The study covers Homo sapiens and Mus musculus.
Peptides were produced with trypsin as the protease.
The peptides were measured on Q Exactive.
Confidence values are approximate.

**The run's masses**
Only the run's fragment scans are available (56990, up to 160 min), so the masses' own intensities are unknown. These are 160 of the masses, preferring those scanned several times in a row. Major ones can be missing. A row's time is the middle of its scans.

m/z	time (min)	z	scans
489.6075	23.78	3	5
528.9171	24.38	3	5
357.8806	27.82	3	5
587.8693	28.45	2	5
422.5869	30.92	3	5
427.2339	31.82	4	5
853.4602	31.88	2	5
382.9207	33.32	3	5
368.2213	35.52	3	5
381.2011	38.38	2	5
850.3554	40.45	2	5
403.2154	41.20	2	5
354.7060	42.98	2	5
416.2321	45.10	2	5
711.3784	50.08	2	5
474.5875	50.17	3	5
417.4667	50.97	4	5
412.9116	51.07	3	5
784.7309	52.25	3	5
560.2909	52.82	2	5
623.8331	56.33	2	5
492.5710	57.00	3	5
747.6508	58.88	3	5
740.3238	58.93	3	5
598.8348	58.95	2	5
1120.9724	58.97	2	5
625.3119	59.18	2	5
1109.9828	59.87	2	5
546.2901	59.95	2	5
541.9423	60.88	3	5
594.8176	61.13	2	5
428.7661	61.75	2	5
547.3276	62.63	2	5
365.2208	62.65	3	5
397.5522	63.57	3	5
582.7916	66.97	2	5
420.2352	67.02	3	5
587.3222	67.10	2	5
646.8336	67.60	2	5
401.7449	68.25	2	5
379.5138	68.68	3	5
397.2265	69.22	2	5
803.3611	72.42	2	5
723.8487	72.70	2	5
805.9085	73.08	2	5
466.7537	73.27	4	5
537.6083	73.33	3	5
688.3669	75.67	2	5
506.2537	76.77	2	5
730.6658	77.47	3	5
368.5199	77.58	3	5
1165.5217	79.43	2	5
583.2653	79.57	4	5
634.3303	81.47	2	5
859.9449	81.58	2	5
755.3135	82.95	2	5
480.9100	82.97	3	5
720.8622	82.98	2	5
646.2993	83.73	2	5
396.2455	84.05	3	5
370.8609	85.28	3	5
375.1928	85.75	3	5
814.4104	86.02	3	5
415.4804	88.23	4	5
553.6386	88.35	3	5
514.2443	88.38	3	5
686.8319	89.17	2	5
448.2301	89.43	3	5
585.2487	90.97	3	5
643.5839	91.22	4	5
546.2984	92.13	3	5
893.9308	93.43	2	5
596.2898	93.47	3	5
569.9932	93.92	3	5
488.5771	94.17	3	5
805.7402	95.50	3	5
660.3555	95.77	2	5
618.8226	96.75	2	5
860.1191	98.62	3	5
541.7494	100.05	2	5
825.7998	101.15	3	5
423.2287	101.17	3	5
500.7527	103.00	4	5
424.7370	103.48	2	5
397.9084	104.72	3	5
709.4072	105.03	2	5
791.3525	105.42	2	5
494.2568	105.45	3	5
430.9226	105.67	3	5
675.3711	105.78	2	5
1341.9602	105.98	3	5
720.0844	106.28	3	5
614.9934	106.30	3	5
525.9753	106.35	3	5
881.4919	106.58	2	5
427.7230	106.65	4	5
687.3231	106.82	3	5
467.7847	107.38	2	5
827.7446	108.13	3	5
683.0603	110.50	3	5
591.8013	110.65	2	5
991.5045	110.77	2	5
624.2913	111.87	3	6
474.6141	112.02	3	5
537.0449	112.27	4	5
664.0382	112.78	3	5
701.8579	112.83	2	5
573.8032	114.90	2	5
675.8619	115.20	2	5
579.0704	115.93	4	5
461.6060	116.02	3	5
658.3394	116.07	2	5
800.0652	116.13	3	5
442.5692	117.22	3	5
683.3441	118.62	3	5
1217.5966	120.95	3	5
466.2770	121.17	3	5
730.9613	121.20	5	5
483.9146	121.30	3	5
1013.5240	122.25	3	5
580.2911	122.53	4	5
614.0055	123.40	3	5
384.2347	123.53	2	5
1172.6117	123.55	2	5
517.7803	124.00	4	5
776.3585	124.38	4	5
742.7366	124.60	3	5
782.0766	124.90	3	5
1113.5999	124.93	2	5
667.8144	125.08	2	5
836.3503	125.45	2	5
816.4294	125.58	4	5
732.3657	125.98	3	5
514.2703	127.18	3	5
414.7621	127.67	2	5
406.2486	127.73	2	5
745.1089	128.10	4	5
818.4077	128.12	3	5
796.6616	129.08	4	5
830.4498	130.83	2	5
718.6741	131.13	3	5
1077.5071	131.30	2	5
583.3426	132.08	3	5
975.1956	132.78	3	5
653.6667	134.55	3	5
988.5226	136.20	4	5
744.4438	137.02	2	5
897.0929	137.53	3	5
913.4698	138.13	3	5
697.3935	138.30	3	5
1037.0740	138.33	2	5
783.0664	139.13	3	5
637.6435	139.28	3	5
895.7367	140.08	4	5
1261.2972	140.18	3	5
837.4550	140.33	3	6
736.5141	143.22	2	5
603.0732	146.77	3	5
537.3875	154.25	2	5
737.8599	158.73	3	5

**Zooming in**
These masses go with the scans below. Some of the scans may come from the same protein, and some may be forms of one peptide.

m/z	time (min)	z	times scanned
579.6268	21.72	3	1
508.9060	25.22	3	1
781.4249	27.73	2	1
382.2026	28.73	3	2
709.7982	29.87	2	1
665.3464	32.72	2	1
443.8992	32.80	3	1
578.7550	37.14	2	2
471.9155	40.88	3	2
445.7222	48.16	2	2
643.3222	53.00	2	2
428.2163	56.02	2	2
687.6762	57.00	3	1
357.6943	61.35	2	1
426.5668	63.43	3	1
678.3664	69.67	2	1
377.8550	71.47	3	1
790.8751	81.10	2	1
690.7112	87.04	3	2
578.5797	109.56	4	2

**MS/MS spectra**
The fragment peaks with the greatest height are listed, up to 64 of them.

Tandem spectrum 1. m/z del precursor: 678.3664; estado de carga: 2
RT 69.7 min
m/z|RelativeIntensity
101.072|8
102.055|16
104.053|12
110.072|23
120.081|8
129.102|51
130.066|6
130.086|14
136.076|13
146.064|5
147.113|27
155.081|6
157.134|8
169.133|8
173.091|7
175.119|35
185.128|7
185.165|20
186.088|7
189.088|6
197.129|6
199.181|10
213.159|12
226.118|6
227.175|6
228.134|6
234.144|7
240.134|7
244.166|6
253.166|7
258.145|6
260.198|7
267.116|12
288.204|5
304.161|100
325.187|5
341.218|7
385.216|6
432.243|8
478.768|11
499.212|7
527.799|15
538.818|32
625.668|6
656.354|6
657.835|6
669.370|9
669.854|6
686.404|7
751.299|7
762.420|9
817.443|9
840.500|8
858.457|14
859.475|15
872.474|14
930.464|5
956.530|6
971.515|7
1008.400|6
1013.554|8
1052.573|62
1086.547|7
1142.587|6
Interpretation: LRDLGALTPDER
How sure: fairly high, 90%
Source protein: Putative ATP-dependent RNA helicase DHX57 (DHX57, Q6P158)
Peak assignments: 175.12 is y1 +R, 304.16 is y2 +E, 971.52 is y9, 1086.55 is y10 +D, 385.22 is b3 +LRD, 840.50 is b8, 1052.57 is b10 +PD, 499.21 is y4-NH3, 253.17 is b2-NH3, 669.85 is p-NH3^2, 102.06 is E immonium

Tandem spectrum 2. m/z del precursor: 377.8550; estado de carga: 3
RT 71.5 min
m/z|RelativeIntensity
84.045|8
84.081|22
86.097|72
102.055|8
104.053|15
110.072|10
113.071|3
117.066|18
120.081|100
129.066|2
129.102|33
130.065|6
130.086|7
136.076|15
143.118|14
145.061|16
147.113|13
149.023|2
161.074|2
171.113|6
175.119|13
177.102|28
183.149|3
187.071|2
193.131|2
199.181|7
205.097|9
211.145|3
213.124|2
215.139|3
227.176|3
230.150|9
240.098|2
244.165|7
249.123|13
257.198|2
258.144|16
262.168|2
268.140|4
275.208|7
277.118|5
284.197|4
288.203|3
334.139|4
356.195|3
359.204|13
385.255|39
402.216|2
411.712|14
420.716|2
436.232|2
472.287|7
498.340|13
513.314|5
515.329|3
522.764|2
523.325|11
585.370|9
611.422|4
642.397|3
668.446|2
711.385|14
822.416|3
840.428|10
Interpretation: SGFEGMFTKK
How sure: high, 99%
Source protein: E3 SUMO-protein ligase RanBP2 (RANBP2, P49792)
Peak assignments: 147.11 is y1 +K, 275.21 is y2 +K, 523.33 is y4 +FT, 262.17 is y4^2, 711.39 is y6 +GM, 356.20 is y6^2, 840.43 is y7 +E, 420.72 is y7^2, 522.76 is y9^2 +GF, 145.06 is b2 +SG, 129.10 is y1-H2O, 130.09 is y1-NH3, 257.20 is y2-H2O, 822.42 is y7-H2O, 411.71 is y7-H2O^2, 117.07 is a2, 334.14 is GFE internal, 84.05 is E-H2O immonium, 84.08 is K-NH3 immonium, 102.06 is E immonium, 104.05 is M immonium, 120.08 is F immonium

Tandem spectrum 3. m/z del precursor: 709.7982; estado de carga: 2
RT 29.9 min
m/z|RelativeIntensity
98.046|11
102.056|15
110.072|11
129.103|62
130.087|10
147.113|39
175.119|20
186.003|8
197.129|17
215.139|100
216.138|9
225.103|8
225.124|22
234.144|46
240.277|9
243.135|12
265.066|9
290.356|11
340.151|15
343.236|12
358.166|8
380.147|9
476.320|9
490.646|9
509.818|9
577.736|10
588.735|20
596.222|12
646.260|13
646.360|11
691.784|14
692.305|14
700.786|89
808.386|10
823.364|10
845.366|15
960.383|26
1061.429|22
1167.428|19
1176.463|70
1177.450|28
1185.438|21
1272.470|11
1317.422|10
Interpretation: EIDTDSTSQGESK with a sodium ion in place of a proton (+21.982 Da) (unlocalised)
How sure: fairly high, 90%
Source protein: E3 SUMO-protein ligase RanBP2 (RANBP2, P49792)
Peak assignments: 147.11 is y1 +K, 234.14 is y2 +S, 823.36 is y8, 960.38 is y9 +D(+21.98), 1061.43 is y10 +T, 1176.46 is y11 +D, 588.74 is y11^2, 243.14 is b2 +EI, 358.17 is b3 +D, 596.22 is b5 +TD(+21.98), 1185.44 is b11, 1272.47 is b12 +S, 129.10 is y1-H2O, 130.09 is y1-NH3, 216.14 is y2-H2O, 225.12 is b2-H2O, 340.15 is b3-H2O, 1167.43 is b11-H2O, 102.06 is a1, 215.14 is a2, 700.79 is p-H2O^2

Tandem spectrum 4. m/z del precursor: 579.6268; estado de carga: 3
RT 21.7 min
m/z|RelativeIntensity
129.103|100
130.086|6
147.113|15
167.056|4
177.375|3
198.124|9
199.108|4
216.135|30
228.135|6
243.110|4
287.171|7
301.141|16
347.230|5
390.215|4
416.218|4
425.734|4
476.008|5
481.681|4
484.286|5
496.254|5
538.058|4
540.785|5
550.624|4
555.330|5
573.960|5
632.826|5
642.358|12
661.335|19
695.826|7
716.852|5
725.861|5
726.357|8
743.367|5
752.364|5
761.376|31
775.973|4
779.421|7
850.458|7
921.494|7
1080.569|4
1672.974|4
Interpretation: SKAEGGQSAAAHSAHTVK
How sure: high, 99%
Source protein: Deubiquitinating protein VCPIP1 (VCPIP1, Q96JH7)
Peak assignments: 147.11 is y1 +K, 347.23 is y3 +TV, 484.29 is y4 +H, 555.33 is y5 +A, 642.36 is y6 +S, 779.42 is y7 +H, 390.22 is y7^2, 850.46 is y8 +A, 425.73 is y8^2, 921.49 is y9 +A, 632.83 is y13^2, 661.34 is y14^2 +G, 725.86 is y15^2 +E, 761.38 is y16^2 +A, 216.14 is b2 +SK, 287.17 is b3 +A, 416.22 is b4 +E, 695.83 is b15^2, 129.10 is y1-H2O, 130.09 is y1-NH3, 716.85 is y15-H2O^2, 752.36 is y16-H2O^2, 198.12 is b2-H2O, 199.11 is b2-NH3, 573.96 is p-NH3^3, 243.11 is GGQ internal

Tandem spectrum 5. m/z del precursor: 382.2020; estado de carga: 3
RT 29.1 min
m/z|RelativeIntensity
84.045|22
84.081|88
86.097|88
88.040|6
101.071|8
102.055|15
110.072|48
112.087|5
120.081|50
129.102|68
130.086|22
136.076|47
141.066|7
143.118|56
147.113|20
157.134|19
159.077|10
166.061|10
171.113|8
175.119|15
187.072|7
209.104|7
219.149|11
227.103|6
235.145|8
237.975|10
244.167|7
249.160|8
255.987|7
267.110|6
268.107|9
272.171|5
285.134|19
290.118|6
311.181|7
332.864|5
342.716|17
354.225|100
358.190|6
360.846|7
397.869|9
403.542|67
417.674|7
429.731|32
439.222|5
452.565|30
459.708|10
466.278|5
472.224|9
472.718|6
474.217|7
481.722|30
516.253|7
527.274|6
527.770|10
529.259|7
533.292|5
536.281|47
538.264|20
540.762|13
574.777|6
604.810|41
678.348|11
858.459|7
Interpretation: VGEPEVKEEK picked at isotope +1
How sure: low, 50%
Source protein: Box C/D snoRNA protein 1 (ZNHIT6, Q9NWK9), if the peptide is right
Peak assignments: 147.11 is y1 +K, 533.29 is y4 +KEE, 858.46 is y7 +PEV, 429.73 is y7^2, 130.09 is y1-NH3, 129.10 is a2, 84.05 is E-H2O immonium, 84.08 is K-NH3 immonium, 102.06 is E immonium

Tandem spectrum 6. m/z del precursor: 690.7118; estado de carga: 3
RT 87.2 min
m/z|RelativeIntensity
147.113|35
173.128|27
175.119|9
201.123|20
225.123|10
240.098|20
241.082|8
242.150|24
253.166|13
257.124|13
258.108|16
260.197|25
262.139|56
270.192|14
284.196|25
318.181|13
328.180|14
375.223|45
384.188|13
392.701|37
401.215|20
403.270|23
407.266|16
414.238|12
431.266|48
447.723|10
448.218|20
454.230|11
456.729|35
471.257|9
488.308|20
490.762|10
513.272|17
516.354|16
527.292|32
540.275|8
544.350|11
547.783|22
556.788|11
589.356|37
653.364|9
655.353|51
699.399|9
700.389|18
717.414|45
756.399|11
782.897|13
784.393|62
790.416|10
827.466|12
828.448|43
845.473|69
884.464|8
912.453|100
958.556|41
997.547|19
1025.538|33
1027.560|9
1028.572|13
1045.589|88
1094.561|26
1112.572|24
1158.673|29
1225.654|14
Interpretation: IREQQEQLSLQQTIIDK
How sure: high, 99%
Source protein: TRAF family member-associated NF-kappa-B activator (TANK, Q92844)
Peak assignments: 147.11 is y1 +K, 262.14 is y2 +D, 375.22 is y3 +I, 488.31 is y4 +I, 589.36 is y5 +T, 717.41 is y6 +Q, 845.47 is y7 +Q, 958.56 is y8 +L, 1045.59 is y9 +S, 1158.67 is y10 +L, 270.19 is b2 +IR, 527.29 is b4 +EQ, 655.35 is b5 +Q, 328.18 is b5^2, 784.39 is b6 +E, 392.70 is b6^2, 912.45 is b7 +Q, 456.73 is b7^2, 1025.54 is b8 +L, 513.27 is b8^2, 1112.57 is b9 +S, 556.79 is b9^2, 1225.65 is b10 +L, 699.40 is y6-H2O, 700.39 is y6-NH3, 827.47 is y7-H2O, 828.45 is y7-NH3, 414.24 is y7-H2O^2, 253.17 is b2-NH3, 384.19 is b6-NH3^2, 447.72 is b7-H2O^2, 448.22 is b7-NH3^2, 1094.56 is b9-H2O, 547.78 is b9-H2O^2, 756.40 is a6, 884.46 is a7, 997.55 is a8, 173.13 is LS-CO internal, 201.12 is LS internal, 240.10 is EQ-H2O internal, 242.15 is QL internal, 257.12 is QQ internal, 258.11 is EQ internal, 471.26 is LQQT internal

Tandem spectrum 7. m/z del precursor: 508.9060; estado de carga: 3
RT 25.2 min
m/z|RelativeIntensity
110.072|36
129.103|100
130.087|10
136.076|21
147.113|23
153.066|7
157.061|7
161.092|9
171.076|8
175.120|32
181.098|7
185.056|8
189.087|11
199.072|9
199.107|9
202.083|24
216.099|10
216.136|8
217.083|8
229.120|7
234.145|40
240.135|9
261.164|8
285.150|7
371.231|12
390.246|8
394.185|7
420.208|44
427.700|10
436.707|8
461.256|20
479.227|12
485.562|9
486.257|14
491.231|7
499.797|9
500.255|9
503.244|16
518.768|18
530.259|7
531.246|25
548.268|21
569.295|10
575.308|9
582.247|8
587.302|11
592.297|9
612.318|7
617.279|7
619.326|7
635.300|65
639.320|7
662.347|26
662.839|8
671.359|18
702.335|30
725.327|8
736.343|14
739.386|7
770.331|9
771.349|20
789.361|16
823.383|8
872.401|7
Relative to scan 3, this peptide measures about 106.11 Da heavier. Recurring here: that scan's y1, y2 and y8. Shifted by that mass: scan 3's b5 to 702.34 (b6 here).
Interpretation: KEIDTDSTSQGESK
How sure: high, 99%
Source protein: E3 SUMO-protein ligase RanBP2 (RANBP2, P49792)
Peak assignments: 147.11 is y1 +K, 234.15 is y2 +S, 420.21 is y4 +GE, 548.27 is y5 +Q, 635.30 is y6 +S, 736.34 is y7 +T, 823.38 is y8 +S, 371.23 is b3 +KEI, 486.26 is b4 +D, 587.30 is b5 +T, 702.34 is b6 +D, 789.36 is b7 +S, 129.10 is y1-H2O, 130.09 is y1-NH3, 216.14 is y2-H2O, 530.26 is y5-H2O, 531.25 is y5-NH3, 617.28 is y6-H2O, 240.14 is b2-H2O, 569.30 is b5-H2O, 285.15 is b5-H2O^2, 771.35 is b7-H2O, 872.40 is b8-H2O, 436.71 is b8-H2O^2, 161.09 is ST-CO internal, 171.08 is ST-H2O internal, 189.09 is ST internal, 199.07 is DT-H2O internal, 216.10 is SQ internal, 217.08 is DT internal, 229.12 is ID internal

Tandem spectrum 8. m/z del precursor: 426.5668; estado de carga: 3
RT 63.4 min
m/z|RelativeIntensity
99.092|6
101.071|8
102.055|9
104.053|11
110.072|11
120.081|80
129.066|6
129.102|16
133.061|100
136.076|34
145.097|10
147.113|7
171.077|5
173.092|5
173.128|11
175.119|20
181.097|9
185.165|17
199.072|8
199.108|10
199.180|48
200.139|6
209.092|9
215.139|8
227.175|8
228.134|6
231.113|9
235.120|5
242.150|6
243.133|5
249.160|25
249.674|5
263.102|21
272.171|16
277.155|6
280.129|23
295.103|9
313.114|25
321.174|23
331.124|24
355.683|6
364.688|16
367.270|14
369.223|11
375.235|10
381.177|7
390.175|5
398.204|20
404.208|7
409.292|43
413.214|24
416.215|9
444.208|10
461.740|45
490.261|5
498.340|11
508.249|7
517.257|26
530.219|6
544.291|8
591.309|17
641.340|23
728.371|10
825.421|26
Interpretation: LIEPPHTDSLR
How sure: high, 99%
Source protein: Putative ATP-dependent RNA helicase DHX57 (DHX57, Q6P158)
Peak assignments: 175.12 is y1 +R, 375.24 is y3 +SL, 490.26 is y4 +D, 591.31 is y5 +T, 728.37 is y6 +H, 364.69 is y6^2, 825.42 is y7 +P, 413.21 is y7^2, 461.74 is y8^2 +P, 227.18 is b2 +LI, 355.68 is y6-H2O^2, 404.21 is y7-H2O^2, 517.26 is y9-H2O^2, 199.18 is a2, 102.06 is E immonium, 110.07 is H immonium

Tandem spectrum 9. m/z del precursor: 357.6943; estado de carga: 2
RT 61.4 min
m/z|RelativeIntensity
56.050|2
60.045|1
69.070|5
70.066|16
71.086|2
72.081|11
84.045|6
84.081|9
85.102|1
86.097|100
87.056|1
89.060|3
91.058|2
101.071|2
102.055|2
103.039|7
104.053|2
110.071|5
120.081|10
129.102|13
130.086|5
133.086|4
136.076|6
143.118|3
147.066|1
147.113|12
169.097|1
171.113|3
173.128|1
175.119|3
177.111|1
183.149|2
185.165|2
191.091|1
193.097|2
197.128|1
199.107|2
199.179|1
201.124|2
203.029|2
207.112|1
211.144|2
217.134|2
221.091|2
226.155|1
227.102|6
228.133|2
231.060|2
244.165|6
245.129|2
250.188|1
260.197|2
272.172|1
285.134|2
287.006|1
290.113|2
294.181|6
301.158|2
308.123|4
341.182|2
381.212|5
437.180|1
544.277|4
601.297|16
Interpretation: LGGNPEK
How sure: very low, 30%
Source protein: Cytoplasmic aconitate hydratase (Aco1, P28271, Mus musculus), if the peptide is right
Peak assignments: 147.11 is y1 +K, 544.28 is y5, 601.30 is y6 +G, 171.11 is b2 +LG, 228.13 is b3 +G, 129.10 is y1-H2O, 130.09 is y1-NH3, 143.12 is a2, 199.11 is PE-CO internal, 227.10 is PE internal, 70.07 is P immonium, 84.05 is E-H2O immonium, 84.08 is K-NH3 immonium, 86.10 is L/I immonium, 87.06 is N immonium, 102.06 is E immonium

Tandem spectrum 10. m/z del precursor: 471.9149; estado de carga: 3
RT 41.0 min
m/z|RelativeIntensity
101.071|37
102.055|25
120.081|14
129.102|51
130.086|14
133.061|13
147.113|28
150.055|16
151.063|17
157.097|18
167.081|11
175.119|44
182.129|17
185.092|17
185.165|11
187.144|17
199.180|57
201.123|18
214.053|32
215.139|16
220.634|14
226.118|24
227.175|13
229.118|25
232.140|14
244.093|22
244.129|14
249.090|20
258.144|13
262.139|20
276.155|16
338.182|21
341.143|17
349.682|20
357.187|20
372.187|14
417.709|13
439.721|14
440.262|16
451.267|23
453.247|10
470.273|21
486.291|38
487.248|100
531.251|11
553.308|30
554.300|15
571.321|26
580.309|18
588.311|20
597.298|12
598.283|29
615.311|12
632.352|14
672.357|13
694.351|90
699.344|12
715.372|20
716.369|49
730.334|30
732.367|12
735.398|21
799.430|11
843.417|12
Interpretation: KNNLTLDQPQDK
How sure: high, 99%
Source protein: TRAF family member-associated NF-kappa-B activator (TANK, Q92844)
Peak assignments: 147.11 is y1 +K, 262.14 is y2 +D, 487.25 is y4 +PQ, 244.13 is y4^2, 615.31 is y5 +Q, 730.33 is y6 +D, 843.42 is y7 +L, 357.19 is b3 +KNN, 470.27 is b4 +L, 571.32 is b5 +T, 799.43 is b7 +LD, 129.10 is y1-H2O, 130.09 is y1-NH3, 372.19 is y3-H2O, 597.30 is y5-H2O, 598.28 is y5-NH3, 226.12 is b2-NH3, 453.25 is b4-NH3, 553.31 is b5-H2O, 554.30 is b5-NH3, 341.14 is DQP internal, 101.07 is Q immonium

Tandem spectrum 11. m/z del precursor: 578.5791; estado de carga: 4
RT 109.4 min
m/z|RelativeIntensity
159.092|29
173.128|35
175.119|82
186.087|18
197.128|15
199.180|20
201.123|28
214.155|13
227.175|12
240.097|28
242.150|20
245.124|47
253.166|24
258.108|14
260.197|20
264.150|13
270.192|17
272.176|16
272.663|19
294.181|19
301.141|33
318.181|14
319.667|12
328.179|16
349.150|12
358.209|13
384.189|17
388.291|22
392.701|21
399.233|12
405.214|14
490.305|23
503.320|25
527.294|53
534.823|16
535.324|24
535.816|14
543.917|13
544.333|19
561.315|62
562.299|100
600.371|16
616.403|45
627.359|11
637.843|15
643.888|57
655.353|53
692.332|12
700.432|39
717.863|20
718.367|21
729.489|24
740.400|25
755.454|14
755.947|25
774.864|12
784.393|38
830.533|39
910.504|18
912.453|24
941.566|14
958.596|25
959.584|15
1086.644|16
Against scan 6, this peptide measures about 241.17 Da heavier. The peaks in common include that scan's b2, b4, b5, b5^2, b6, b6^2 and b7. Moved by the same mass: scan 6's y1 to 388.29 (y3 here), y2 to 503.32 (y4 here), y3 to 616.40 (y5 here), y4 to 729.49 (y6 here), y5 to 830.53 (y7 here).
Interpretation: IREQQEQLSLQQTIIDKLK
How sure: high, 99%
Source protein: TRAF family member-associated NF-kappa-B activator (TANK, Q92844)
Peak assignments: 260.20 is y2 +LK, 388.29 is y3 +K, 503.32 is y4 +D, 616.40 is y5 +I, 729.49 is y6 +I, 830.53 is y7 +T, 958.60 is y8 +Q, 1086.64 is y9 +Q, 600.37 is y10^2 +L, 643.89 is y11^2 +S, 700.43 is y12^2 +L, 270.19 is b2 +IR, 399.23 is b3 +E, 527.29 is b4 +Q, 264.15 is b4^2, 655.35 is b5 +Q, 328.18 is b5^2, 784.39 is b6 +E, 392.70 is b6^2, 912.45 is b7 +Q, 941.57 is y8-NH3, 534.82 is y9-H2O^2, 755.45 is y13-H2O^2, 755.95 is y13-NH3^2, 253.17 is b2-NH3, 319.67 is b5-NH3^2, 384.19 is b6-NH3^2, 627.36 is a5, 173.13 is LS-CO internal, 199.18 is II-CO internal, 201.12 is LS internal, 214.16 is QL-CO internal, 227.18 is II internal, 240.10 is EQ-H2O internal, 242.15 is QL internal, 258.11 is EQ internal

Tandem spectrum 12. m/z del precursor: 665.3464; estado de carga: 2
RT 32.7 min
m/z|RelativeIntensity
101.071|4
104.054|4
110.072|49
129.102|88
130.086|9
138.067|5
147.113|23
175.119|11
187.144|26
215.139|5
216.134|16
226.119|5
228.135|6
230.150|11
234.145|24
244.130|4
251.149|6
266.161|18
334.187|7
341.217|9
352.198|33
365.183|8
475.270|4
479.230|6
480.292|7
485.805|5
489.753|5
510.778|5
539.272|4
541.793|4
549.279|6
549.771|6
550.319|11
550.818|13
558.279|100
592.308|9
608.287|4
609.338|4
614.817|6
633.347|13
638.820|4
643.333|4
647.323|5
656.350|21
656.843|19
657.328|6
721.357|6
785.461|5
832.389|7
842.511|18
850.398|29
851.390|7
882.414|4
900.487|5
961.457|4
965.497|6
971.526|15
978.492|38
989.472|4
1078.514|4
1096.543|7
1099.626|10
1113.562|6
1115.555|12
Interpretation: TLHKEELNMSK
How sure: high, 99%
Source protein: Deubiquitinating protein VCPIP1 (VCPIP1, Q96JH7)
Peak assignments: 147.11 is y1 +K, 234.15 is y2 +S, 365.18 is y3 +M, 479.23 is y4 +N, 592.31 is y5 +L, 721.36 is y6 +E, 850.40 is y7 +E, 978.49 is y8 +K, 489.75 is y8^2, 1115.56 is y9 +H, 558.28 is y9^2, 614.82 is y10^2 +L, 215.14 is b2 +TL, 352.20 is b3 +H, 480.29 is b4 +K, 609.34 is b5 +E, 965.50 is b8 +ELN, 1096.54 is b9 +M, 129.10 is y1-H2O, 130.09 is y1-NH3, 216.13 is y2-H2O, 832.39 is y7-H2O, 961.46 is y8-NH3, 549.28 is y9-H2O^2, 549.77 is y9-NH3^2, 334.19 is b3-H2O, 187.14 is a2, 656.35 is p-H2O^2, 656.84 is p-NH3^2, 228.14 is LN internal, 251.15 is LH internal, 266.16 is HK internal, 104.05 is M immonium, 110.07 is H immonium

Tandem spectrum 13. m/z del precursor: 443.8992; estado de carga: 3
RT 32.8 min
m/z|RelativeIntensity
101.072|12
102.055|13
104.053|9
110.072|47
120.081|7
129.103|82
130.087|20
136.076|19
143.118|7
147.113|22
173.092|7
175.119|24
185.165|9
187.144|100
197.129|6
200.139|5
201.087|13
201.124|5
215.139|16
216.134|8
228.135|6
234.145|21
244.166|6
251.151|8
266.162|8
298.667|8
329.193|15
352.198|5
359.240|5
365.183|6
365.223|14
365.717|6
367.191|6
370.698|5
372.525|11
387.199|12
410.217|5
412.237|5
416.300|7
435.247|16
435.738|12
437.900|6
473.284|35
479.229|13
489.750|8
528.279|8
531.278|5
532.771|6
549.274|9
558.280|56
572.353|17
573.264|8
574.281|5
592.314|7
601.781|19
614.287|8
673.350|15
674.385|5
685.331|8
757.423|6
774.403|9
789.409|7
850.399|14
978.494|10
The same neutral mass as scan 12, in a different charge state and at about the same time. Recurring here: that scan's y2, y3, y4, y5, y7, y8, y8^2 and y9^2.
Interpretation: TLHKEELNMSK
How sure: high, 99%
Source protein: Deubiquitinating protein VCPIP1 (VCPIP1, Q96JH7)
Peak assignments: 147.11 is y1 +K, 234.15 is y2 +S, 365.18 is y3 +M, 479.23 is y4 +N, 592.31 is y5 +L, 850.40 is y7 +EE, 978.49 is y8 +K, 489.75 is y8^2, 558.28 is y9^2 +H, 372.53 is y9^3, 410.22 is y10^3 +L, 215.14 is b2 +TL, 352.20 is b3 +H, 129.10 is y1-H2O, 130.09 is y1-NH3, 216.13 is y2-H2O, 549.27 is y9-H2O^2, 197.13 is b2-H2O, 187.14 is a2, 437.90 is p-H2O^3, 200.14 is LN-CO internal, 228.14 is LN internal, 251.15 is LH internal, 266.16 is HK internal, 102.06 is E immonium, 104.05 is M immonium, 110.07 is H immonium

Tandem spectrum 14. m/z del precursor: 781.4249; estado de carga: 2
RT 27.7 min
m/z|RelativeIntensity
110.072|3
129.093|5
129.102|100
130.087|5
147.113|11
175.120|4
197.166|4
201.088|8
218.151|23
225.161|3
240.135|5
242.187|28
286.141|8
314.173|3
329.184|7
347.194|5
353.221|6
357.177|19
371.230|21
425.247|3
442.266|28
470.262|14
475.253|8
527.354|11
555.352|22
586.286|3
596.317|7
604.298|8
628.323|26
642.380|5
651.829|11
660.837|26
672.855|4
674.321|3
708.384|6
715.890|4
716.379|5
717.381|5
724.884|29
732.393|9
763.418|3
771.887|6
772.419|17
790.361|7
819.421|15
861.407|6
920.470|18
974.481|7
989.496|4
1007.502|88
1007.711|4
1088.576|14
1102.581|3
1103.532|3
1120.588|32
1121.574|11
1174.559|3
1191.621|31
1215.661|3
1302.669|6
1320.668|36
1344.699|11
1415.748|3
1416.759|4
Interpretation: LKEAISTSKEQEAK
How sure: high, 99%
Source protein: Synaptosomal-associated protein 29 (SNAP29, O95721)
Peak assignments: 147.11 is y1 +K, 218.15 is y2 +A, 347.19 is y3 +E, 475.25 is y4 +Q, 604.30 is y5 +E, 732.39 is y6 +K, 819.42 is y7 +S, 920.47 is y8 +T, 1007.50 is y9 +S, 1120.59 is y10 +I, 1191.62 is y11 +A, 596.32 is y11^2, 1320.67 is y12 +E, 660.84 is y12^2, 724.88 is y13^2 +K, 242.19 is b2 +LK, 371.23 is b3 +E, 442.27 is b4 +A, 555.35 is b5 +I, 642.38 is b6 +S, 1215.66 is b11, 1344.70 is b12 +E, 672.86 is b12^2, 1415.75 is b13 +A, 129.10 is y1-H2O, 130.09 is y1-NH3, 329.18 is y3-H2O, 586.29 is y5-H2O, 989.50 is y9-H2O, 1102.58 is y10-H2O, 1302.67 is y12-H2O, 651.83 is y12-H2O^2, 716.38 is y13-NH3^2, 225.16 is b2-NH3, 353.22 is b3-H2O, 527.35 is a5, 772.42 is p-H2O^2, 201.09 is EA internal, 314.17 is EAI internal, 1416.76 is b13 M+1

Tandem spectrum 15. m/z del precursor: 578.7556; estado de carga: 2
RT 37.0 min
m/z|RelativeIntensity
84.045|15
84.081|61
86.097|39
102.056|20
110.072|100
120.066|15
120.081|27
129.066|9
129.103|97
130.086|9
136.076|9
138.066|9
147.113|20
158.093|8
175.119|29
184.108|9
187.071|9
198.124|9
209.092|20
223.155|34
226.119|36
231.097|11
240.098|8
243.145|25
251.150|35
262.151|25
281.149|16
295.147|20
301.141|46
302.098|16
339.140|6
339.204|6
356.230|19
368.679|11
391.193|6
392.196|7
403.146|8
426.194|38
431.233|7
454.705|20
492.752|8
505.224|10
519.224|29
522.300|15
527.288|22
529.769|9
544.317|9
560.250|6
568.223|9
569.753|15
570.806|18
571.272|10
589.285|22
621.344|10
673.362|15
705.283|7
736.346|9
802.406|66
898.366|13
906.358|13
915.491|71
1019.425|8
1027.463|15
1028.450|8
Interpretation: HLNSHFN(+0.98)GET
How sure: high, 99%
Source protein: TRAF family member-associated NF-kappa-B activator (TANK, Q92844)
Peak assignments: 120.07 is y1 +T, 568.22 is y5, 705.28 is y6 +H, 906.36 is y8 +NS, 251.15 is b2 +HL, 589.29 is b5 +NSH, 295.15 is b5^2, 736.35 is b6 +F, 368.68 is b6^2, 426.19 is b7^2 +N(+0.98), 454.71 is b8^2 +G, 519.22 is b9^2 +E, 102.06 is y1-H2O, 231.10 is y2-H2O, 403.15 is y4-H2O, 571.27 is b5-H2O, 223.16 is a2, 569.75 is p-H2O^2, 302.10 is N(+0.98)GE internal, 339.14 is NSH internal, 84.05 is E-H2O immonium, 86.10 is L/I immonium, 110.07 is H immonium, 120.08 is F immonium

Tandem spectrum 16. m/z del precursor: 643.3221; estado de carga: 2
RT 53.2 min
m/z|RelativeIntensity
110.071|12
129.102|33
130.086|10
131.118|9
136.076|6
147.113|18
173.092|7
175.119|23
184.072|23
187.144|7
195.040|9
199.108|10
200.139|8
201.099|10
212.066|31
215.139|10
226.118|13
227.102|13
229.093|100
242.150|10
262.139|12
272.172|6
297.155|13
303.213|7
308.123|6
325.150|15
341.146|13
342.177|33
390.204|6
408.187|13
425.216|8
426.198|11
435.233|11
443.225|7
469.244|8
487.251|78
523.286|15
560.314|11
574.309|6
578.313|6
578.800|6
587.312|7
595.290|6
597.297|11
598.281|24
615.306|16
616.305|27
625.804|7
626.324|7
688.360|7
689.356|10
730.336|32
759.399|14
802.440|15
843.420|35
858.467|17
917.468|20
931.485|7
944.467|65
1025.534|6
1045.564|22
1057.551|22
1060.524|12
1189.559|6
Compared with scan 10, this peptide measures about 128.09 Da lighter. The peaks in common include that scan's y1, y2, y4, y5, y6 and y7. Shifted by that mass: scan 10's b3 to 229.09 (b2 here), b4 to 342.18 (b3 here), b5 to 443.23 (b4 here).
Interpretation: NNLTLDQPQDK
How sure: high, 99%
Source protein: TRAF family member-associated NF-kappa-B activator (TANK, Q92844)
Peak assignments: 147.11 is y1 +K, 262.14 is y2 +D, 487.25 is y4 +PQ, 615.31 is y5 +Q, 730.34 is y6 +D, 843.42 is y7 +L, 944.47 is y8 +T, 1057.55 is y9 +L, 229.09 is b2 +NN, 342.18 is b3 +L, 443.23 is b4 +T, 129.10 is y1-H2O, 130.09 is y1-NH3, 469.24 is y4-H2O, 597.30 is y5-H2O, 598.28 is y5-NH3, 212.07 is b2-NH3, 325.15 is b3-NH3, 425.22 is b4-H2O, 426.20 is b4-NH3, 201.10 is a2, 187.14 is LT-CO internal, 215.14 is LT internal, 226.12 is QP internal, 341.15 is DQP internal

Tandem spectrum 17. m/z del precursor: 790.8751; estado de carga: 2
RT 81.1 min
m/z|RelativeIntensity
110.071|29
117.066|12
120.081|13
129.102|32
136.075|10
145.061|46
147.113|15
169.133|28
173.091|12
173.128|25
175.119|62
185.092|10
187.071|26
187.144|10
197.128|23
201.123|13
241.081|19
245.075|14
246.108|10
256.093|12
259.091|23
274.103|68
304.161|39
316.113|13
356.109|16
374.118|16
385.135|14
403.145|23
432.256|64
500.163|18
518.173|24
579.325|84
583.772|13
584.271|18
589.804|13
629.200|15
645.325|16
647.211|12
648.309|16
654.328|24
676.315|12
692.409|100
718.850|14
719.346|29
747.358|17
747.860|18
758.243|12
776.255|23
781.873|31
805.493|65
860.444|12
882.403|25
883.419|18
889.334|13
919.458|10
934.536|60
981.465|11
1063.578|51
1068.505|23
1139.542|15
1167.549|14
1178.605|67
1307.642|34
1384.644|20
Interpretation: SGEEDEEILFKER
How sure: high, 99%
Source protein: E3 SUMO-protein ligase RanBP2 (RANBP2, P49792)
Peak assignments: 175.12 is y1 +R, 304.16 is y2 +E, 432.26 is y3 +K, 579.33 is y4 +F, 692.41 is y5 +L, 805.49 is y6 +I, 934.54 is y7 +E, 1063.58 is y8 +E, 1178.61 is y9 +D, 589.80 is y9^2, 1307.64 is y10 +E, 654.33 is y10^2, 718.85 is y11^2 +E, 747.36 is y12^2 +G, 145.06 is b2 +SG, 274.10 is b3 +E, 403.15 is b4 +E, 518.17 is b5 +D, 647.21 is b6 +E, 776.26 is b7 +E, 889.33 is b8 +I, 645.33 is y10-H2O^2, 256.09 is b3-H2O, 385.14 is b4-H2O, 500.16 is b5-H2O, 629.20 is b6-H2O, 758.24 is b7-H2O, 117.07 is a2, 246.11 is a3, 781.87 is p-H2O^2, 187.07 is GE internal, 241.08 is EE-H2O internal, 245.08 is ED internal, 259.09 is EE internal, 316.11 is GEE internal, 356.11 is EED-H2O internal, 374.12 is EED internal, 120.08 is F immonium, 747.86 is y12^2 M+1

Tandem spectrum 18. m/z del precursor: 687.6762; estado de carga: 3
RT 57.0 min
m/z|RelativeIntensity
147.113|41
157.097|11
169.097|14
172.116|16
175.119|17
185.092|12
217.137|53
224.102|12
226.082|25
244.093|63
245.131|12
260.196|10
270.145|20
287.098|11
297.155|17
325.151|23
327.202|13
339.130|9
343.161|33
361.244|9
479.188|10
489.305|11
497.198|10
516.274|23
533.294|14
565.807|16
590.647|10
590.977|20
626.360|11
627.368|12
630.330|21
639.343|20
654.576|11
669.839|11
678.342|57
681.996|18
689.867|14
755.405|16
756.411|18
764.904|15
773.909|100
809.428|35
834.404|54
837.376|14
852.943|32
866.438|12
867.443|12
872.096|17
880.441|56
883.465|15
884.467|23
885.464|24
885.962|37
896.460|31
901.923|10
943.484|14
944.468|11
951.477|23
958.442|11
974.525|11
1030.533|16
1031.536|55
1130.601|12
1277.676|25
Interpretation: DGPSSAPATPTKAPYSPTTSK
How sure: high, 99%
Source protein: Deubiquitinating protein VCPIP1 (VCPIP1, Q96JH7)
Peak assignments: 147.11 is y1 +K, 533.29 is y5, 880.44 is y8 +PYS, 951.48 is y9 +A, 1277.68 is y12 +PTK, 639.34 is y12^2, 689.87 is y13^2 +T, 773.91 is y15^2 +PA, 809.43 is y16^2 +A, 852.94 is y17^2 +S, 896.46 is y18^2 +S, 630.33 is y12-H2O^2, 764.90 is y15-H2O^2, 339.13 is b4-H2O, 497.20 is b6-H2O, 682.00 is p-NH3^3, 270.15 is PAT internal, 327.20 is PTK internal, 343.16 is PSSA internal

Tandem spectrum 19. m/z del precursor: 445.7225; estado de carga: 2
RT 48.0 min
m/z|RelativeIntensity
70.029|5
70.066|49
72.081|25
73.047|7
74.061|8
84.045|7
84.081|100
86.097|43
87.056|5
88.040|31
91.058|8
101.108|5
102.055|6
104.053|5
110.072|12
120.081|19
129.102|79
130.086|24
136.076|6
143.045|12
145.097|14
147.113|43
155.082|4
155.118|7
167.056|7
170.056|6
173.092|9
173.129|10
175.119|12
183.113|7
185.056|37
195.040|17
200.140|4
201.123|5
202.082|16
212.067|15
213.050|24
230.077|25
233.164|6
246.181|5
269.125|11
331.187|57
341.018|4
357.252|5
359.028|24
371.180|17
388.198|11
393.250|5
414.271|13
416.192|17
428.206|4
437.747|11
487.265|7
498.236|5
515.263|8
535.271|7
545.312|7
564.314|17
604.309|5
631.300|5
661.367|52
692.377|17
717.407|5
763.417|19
Interpretation: DNPGNFVK
How sure: high, 99%
Source protein: TRAF family member-associated NF-kappa-B activator (TANK, Q92844)
Peak assignments: 147.11 is y1 +K, 246.18 is y2 +V, 393.25 is y3 +F, 564.31 is y5 +GN, 661.37 is y6 +P, 331.19 is y6^2, 230.08 is b2 +DN, 129.10 is y1-H2O, 130.09 is y1-NH3, 212.07 is b2-H2O, 213.05 is b2-NH3, 88.04 is a1, 202.08 is a2, 269.13 is NPG internal, 416.19 is PGNF internal, 515.26 is PGNFV internal, 70.07 is P immonium, 72.08 is V immonium, 84.08 is K-NH3 immonium, 87.06 is N immonium, 101.11 is K immonium, 120.08 is F immonium

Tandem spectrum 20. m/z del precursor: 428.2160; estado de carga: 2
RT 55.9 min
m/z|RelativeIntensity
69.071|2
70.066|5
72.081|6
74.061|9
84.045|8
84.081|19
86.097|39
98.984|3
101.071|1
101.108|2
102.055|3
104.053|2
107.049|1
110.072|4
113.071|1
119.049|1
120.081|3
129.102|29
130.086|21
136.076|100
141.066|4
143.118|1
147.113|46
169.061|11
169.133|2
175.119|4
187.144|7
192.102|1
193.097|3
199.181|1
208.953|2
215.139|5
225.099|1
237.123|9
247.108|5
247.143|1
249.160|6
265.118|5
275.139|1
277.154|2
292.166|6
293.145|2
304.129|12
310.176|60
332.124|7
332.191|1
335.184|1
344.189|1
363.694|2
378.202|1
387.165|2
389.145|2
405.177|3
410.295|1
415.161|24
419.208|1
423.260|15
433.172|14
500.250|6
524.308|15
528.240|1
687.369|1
Interpretation: ATMELYK
How sure: low, 55%
Next best: M(+15.99)EGVLYK, very low, 30%
Different peptides fit this precursor.
Source protein: Interferon-stimulated 20 kDa exonuclease-like 2 (ISG20L2, Q9H9L3) (or a close relative), if the peptide is right
Peak assignments (best match): 147.11 is y1 +K, 310.18 is y2 +Y, 423.26 is y3 +L, 304.13 is b3 +ATM, 433.17 is b4 +E, 129.10 is y1-H2O, 130.09 is y1-NH3, 292.17 is y2-H2O, 415.16 is b4-H2O, 405.18 is a4, 419.21 is p-H2O^2, 249.16 is LY-CO internal, 277.15 is LY internal, 74.06 is T immonium, 84.05 is E-H2O immonium, 84.08 is K-NH3 immonium, 86.10 is L/I immonium, 101.11 is K immonium, 102.06 is E immonium, 104.05 is M immonium, 136.08 is Y immonium

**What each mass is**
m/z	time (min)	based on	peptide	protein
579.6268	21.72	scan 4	SKAEGGQSAAAHSAHTVK	VCPIP1
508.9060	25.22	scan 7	KEIDTDSTSQGESK	RANBP2
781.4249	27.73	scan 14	LKEAISTSKEQEAK	SNAP29
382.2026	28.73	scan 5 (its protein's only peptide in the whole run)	VGEPEVKEEK picked at isotope +1 (uncertain)	ZNHIT6, if the peptide is right (rests on one peptide)
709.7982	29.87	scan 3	EIDTDSTSQGESK with a sodium ion in place of a proton (+21.982 Da); the site is not settled	RANBP2
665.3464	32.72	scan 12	TLHKEELNMSK	VCPIP1
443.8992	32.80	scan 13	TLHKEELNMSK	VCPIP1
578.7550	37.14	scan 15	HLNSHFN(+0.98)GET	TANK
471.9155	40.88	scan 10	KNNLTLDQPQDK	TANK
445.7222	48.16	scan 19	DNPGNFVK	TANK
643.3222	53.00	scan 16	NNLTLDQPQDK	TANK
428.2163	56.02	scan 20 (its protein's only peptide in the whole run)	ATMELYK (uncertain)	ISG20L2 (or a close relative), if the peptide is right (rests on one peptide)
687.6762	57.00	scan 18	DGPSSAPATPTKAPYSPTTSK	VCPIP1
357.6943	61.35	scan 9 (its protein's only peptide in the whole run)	LGGNPEK (only a guess)	Aco1, if the peptide is right (rests on one peptide)
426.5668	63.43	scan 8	LIEPPHTDSLR	DHX57
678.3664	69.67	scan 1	LRDLGALTPDER	DHX57
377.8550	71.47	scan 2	SGFEGMFTKK	RANBP2
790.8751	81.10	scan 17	SGEEDEEILFKER	RANBP2
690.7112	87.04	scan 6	IREQQEQLSLQQTIIDK	TANK
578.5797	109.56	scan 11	IREQQEQLSLQQTIIDKLK	TANK

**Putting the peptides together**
- Scans 1 and 8: 2 peptides of Putative ATP-dependent RNA helicase DHX57 (DHX57, Q6P158). These scans cover residues 1024-1034 and 1040-1051 of its 1386 residues.
- Scans 2, 3, 7 and 17: 4 peptides of E3 SUMO-protein ligase RanBP2 (RANBP2, P49792). These scans cover residues 1597-1606, 2823-2836 and 2925-2937 of its 3224 residues.
- Scans 4, 12, 13 and 18: 3 peptides of Deubiquitinating protein VCPIP1 (VCPIP1, Q96JH7). These scans cover residues 701-711, 753-773 and 853-870 of its 1222 residues.
- Scans 6, 10, 11, 15, 16 and 19: 6 peptides of TRAF family member-associated NF-kappa-B activator (TANK, Q92844). These scans cover residues 41-59, 86-97, 275-282 and 416-425 of its 425 residues.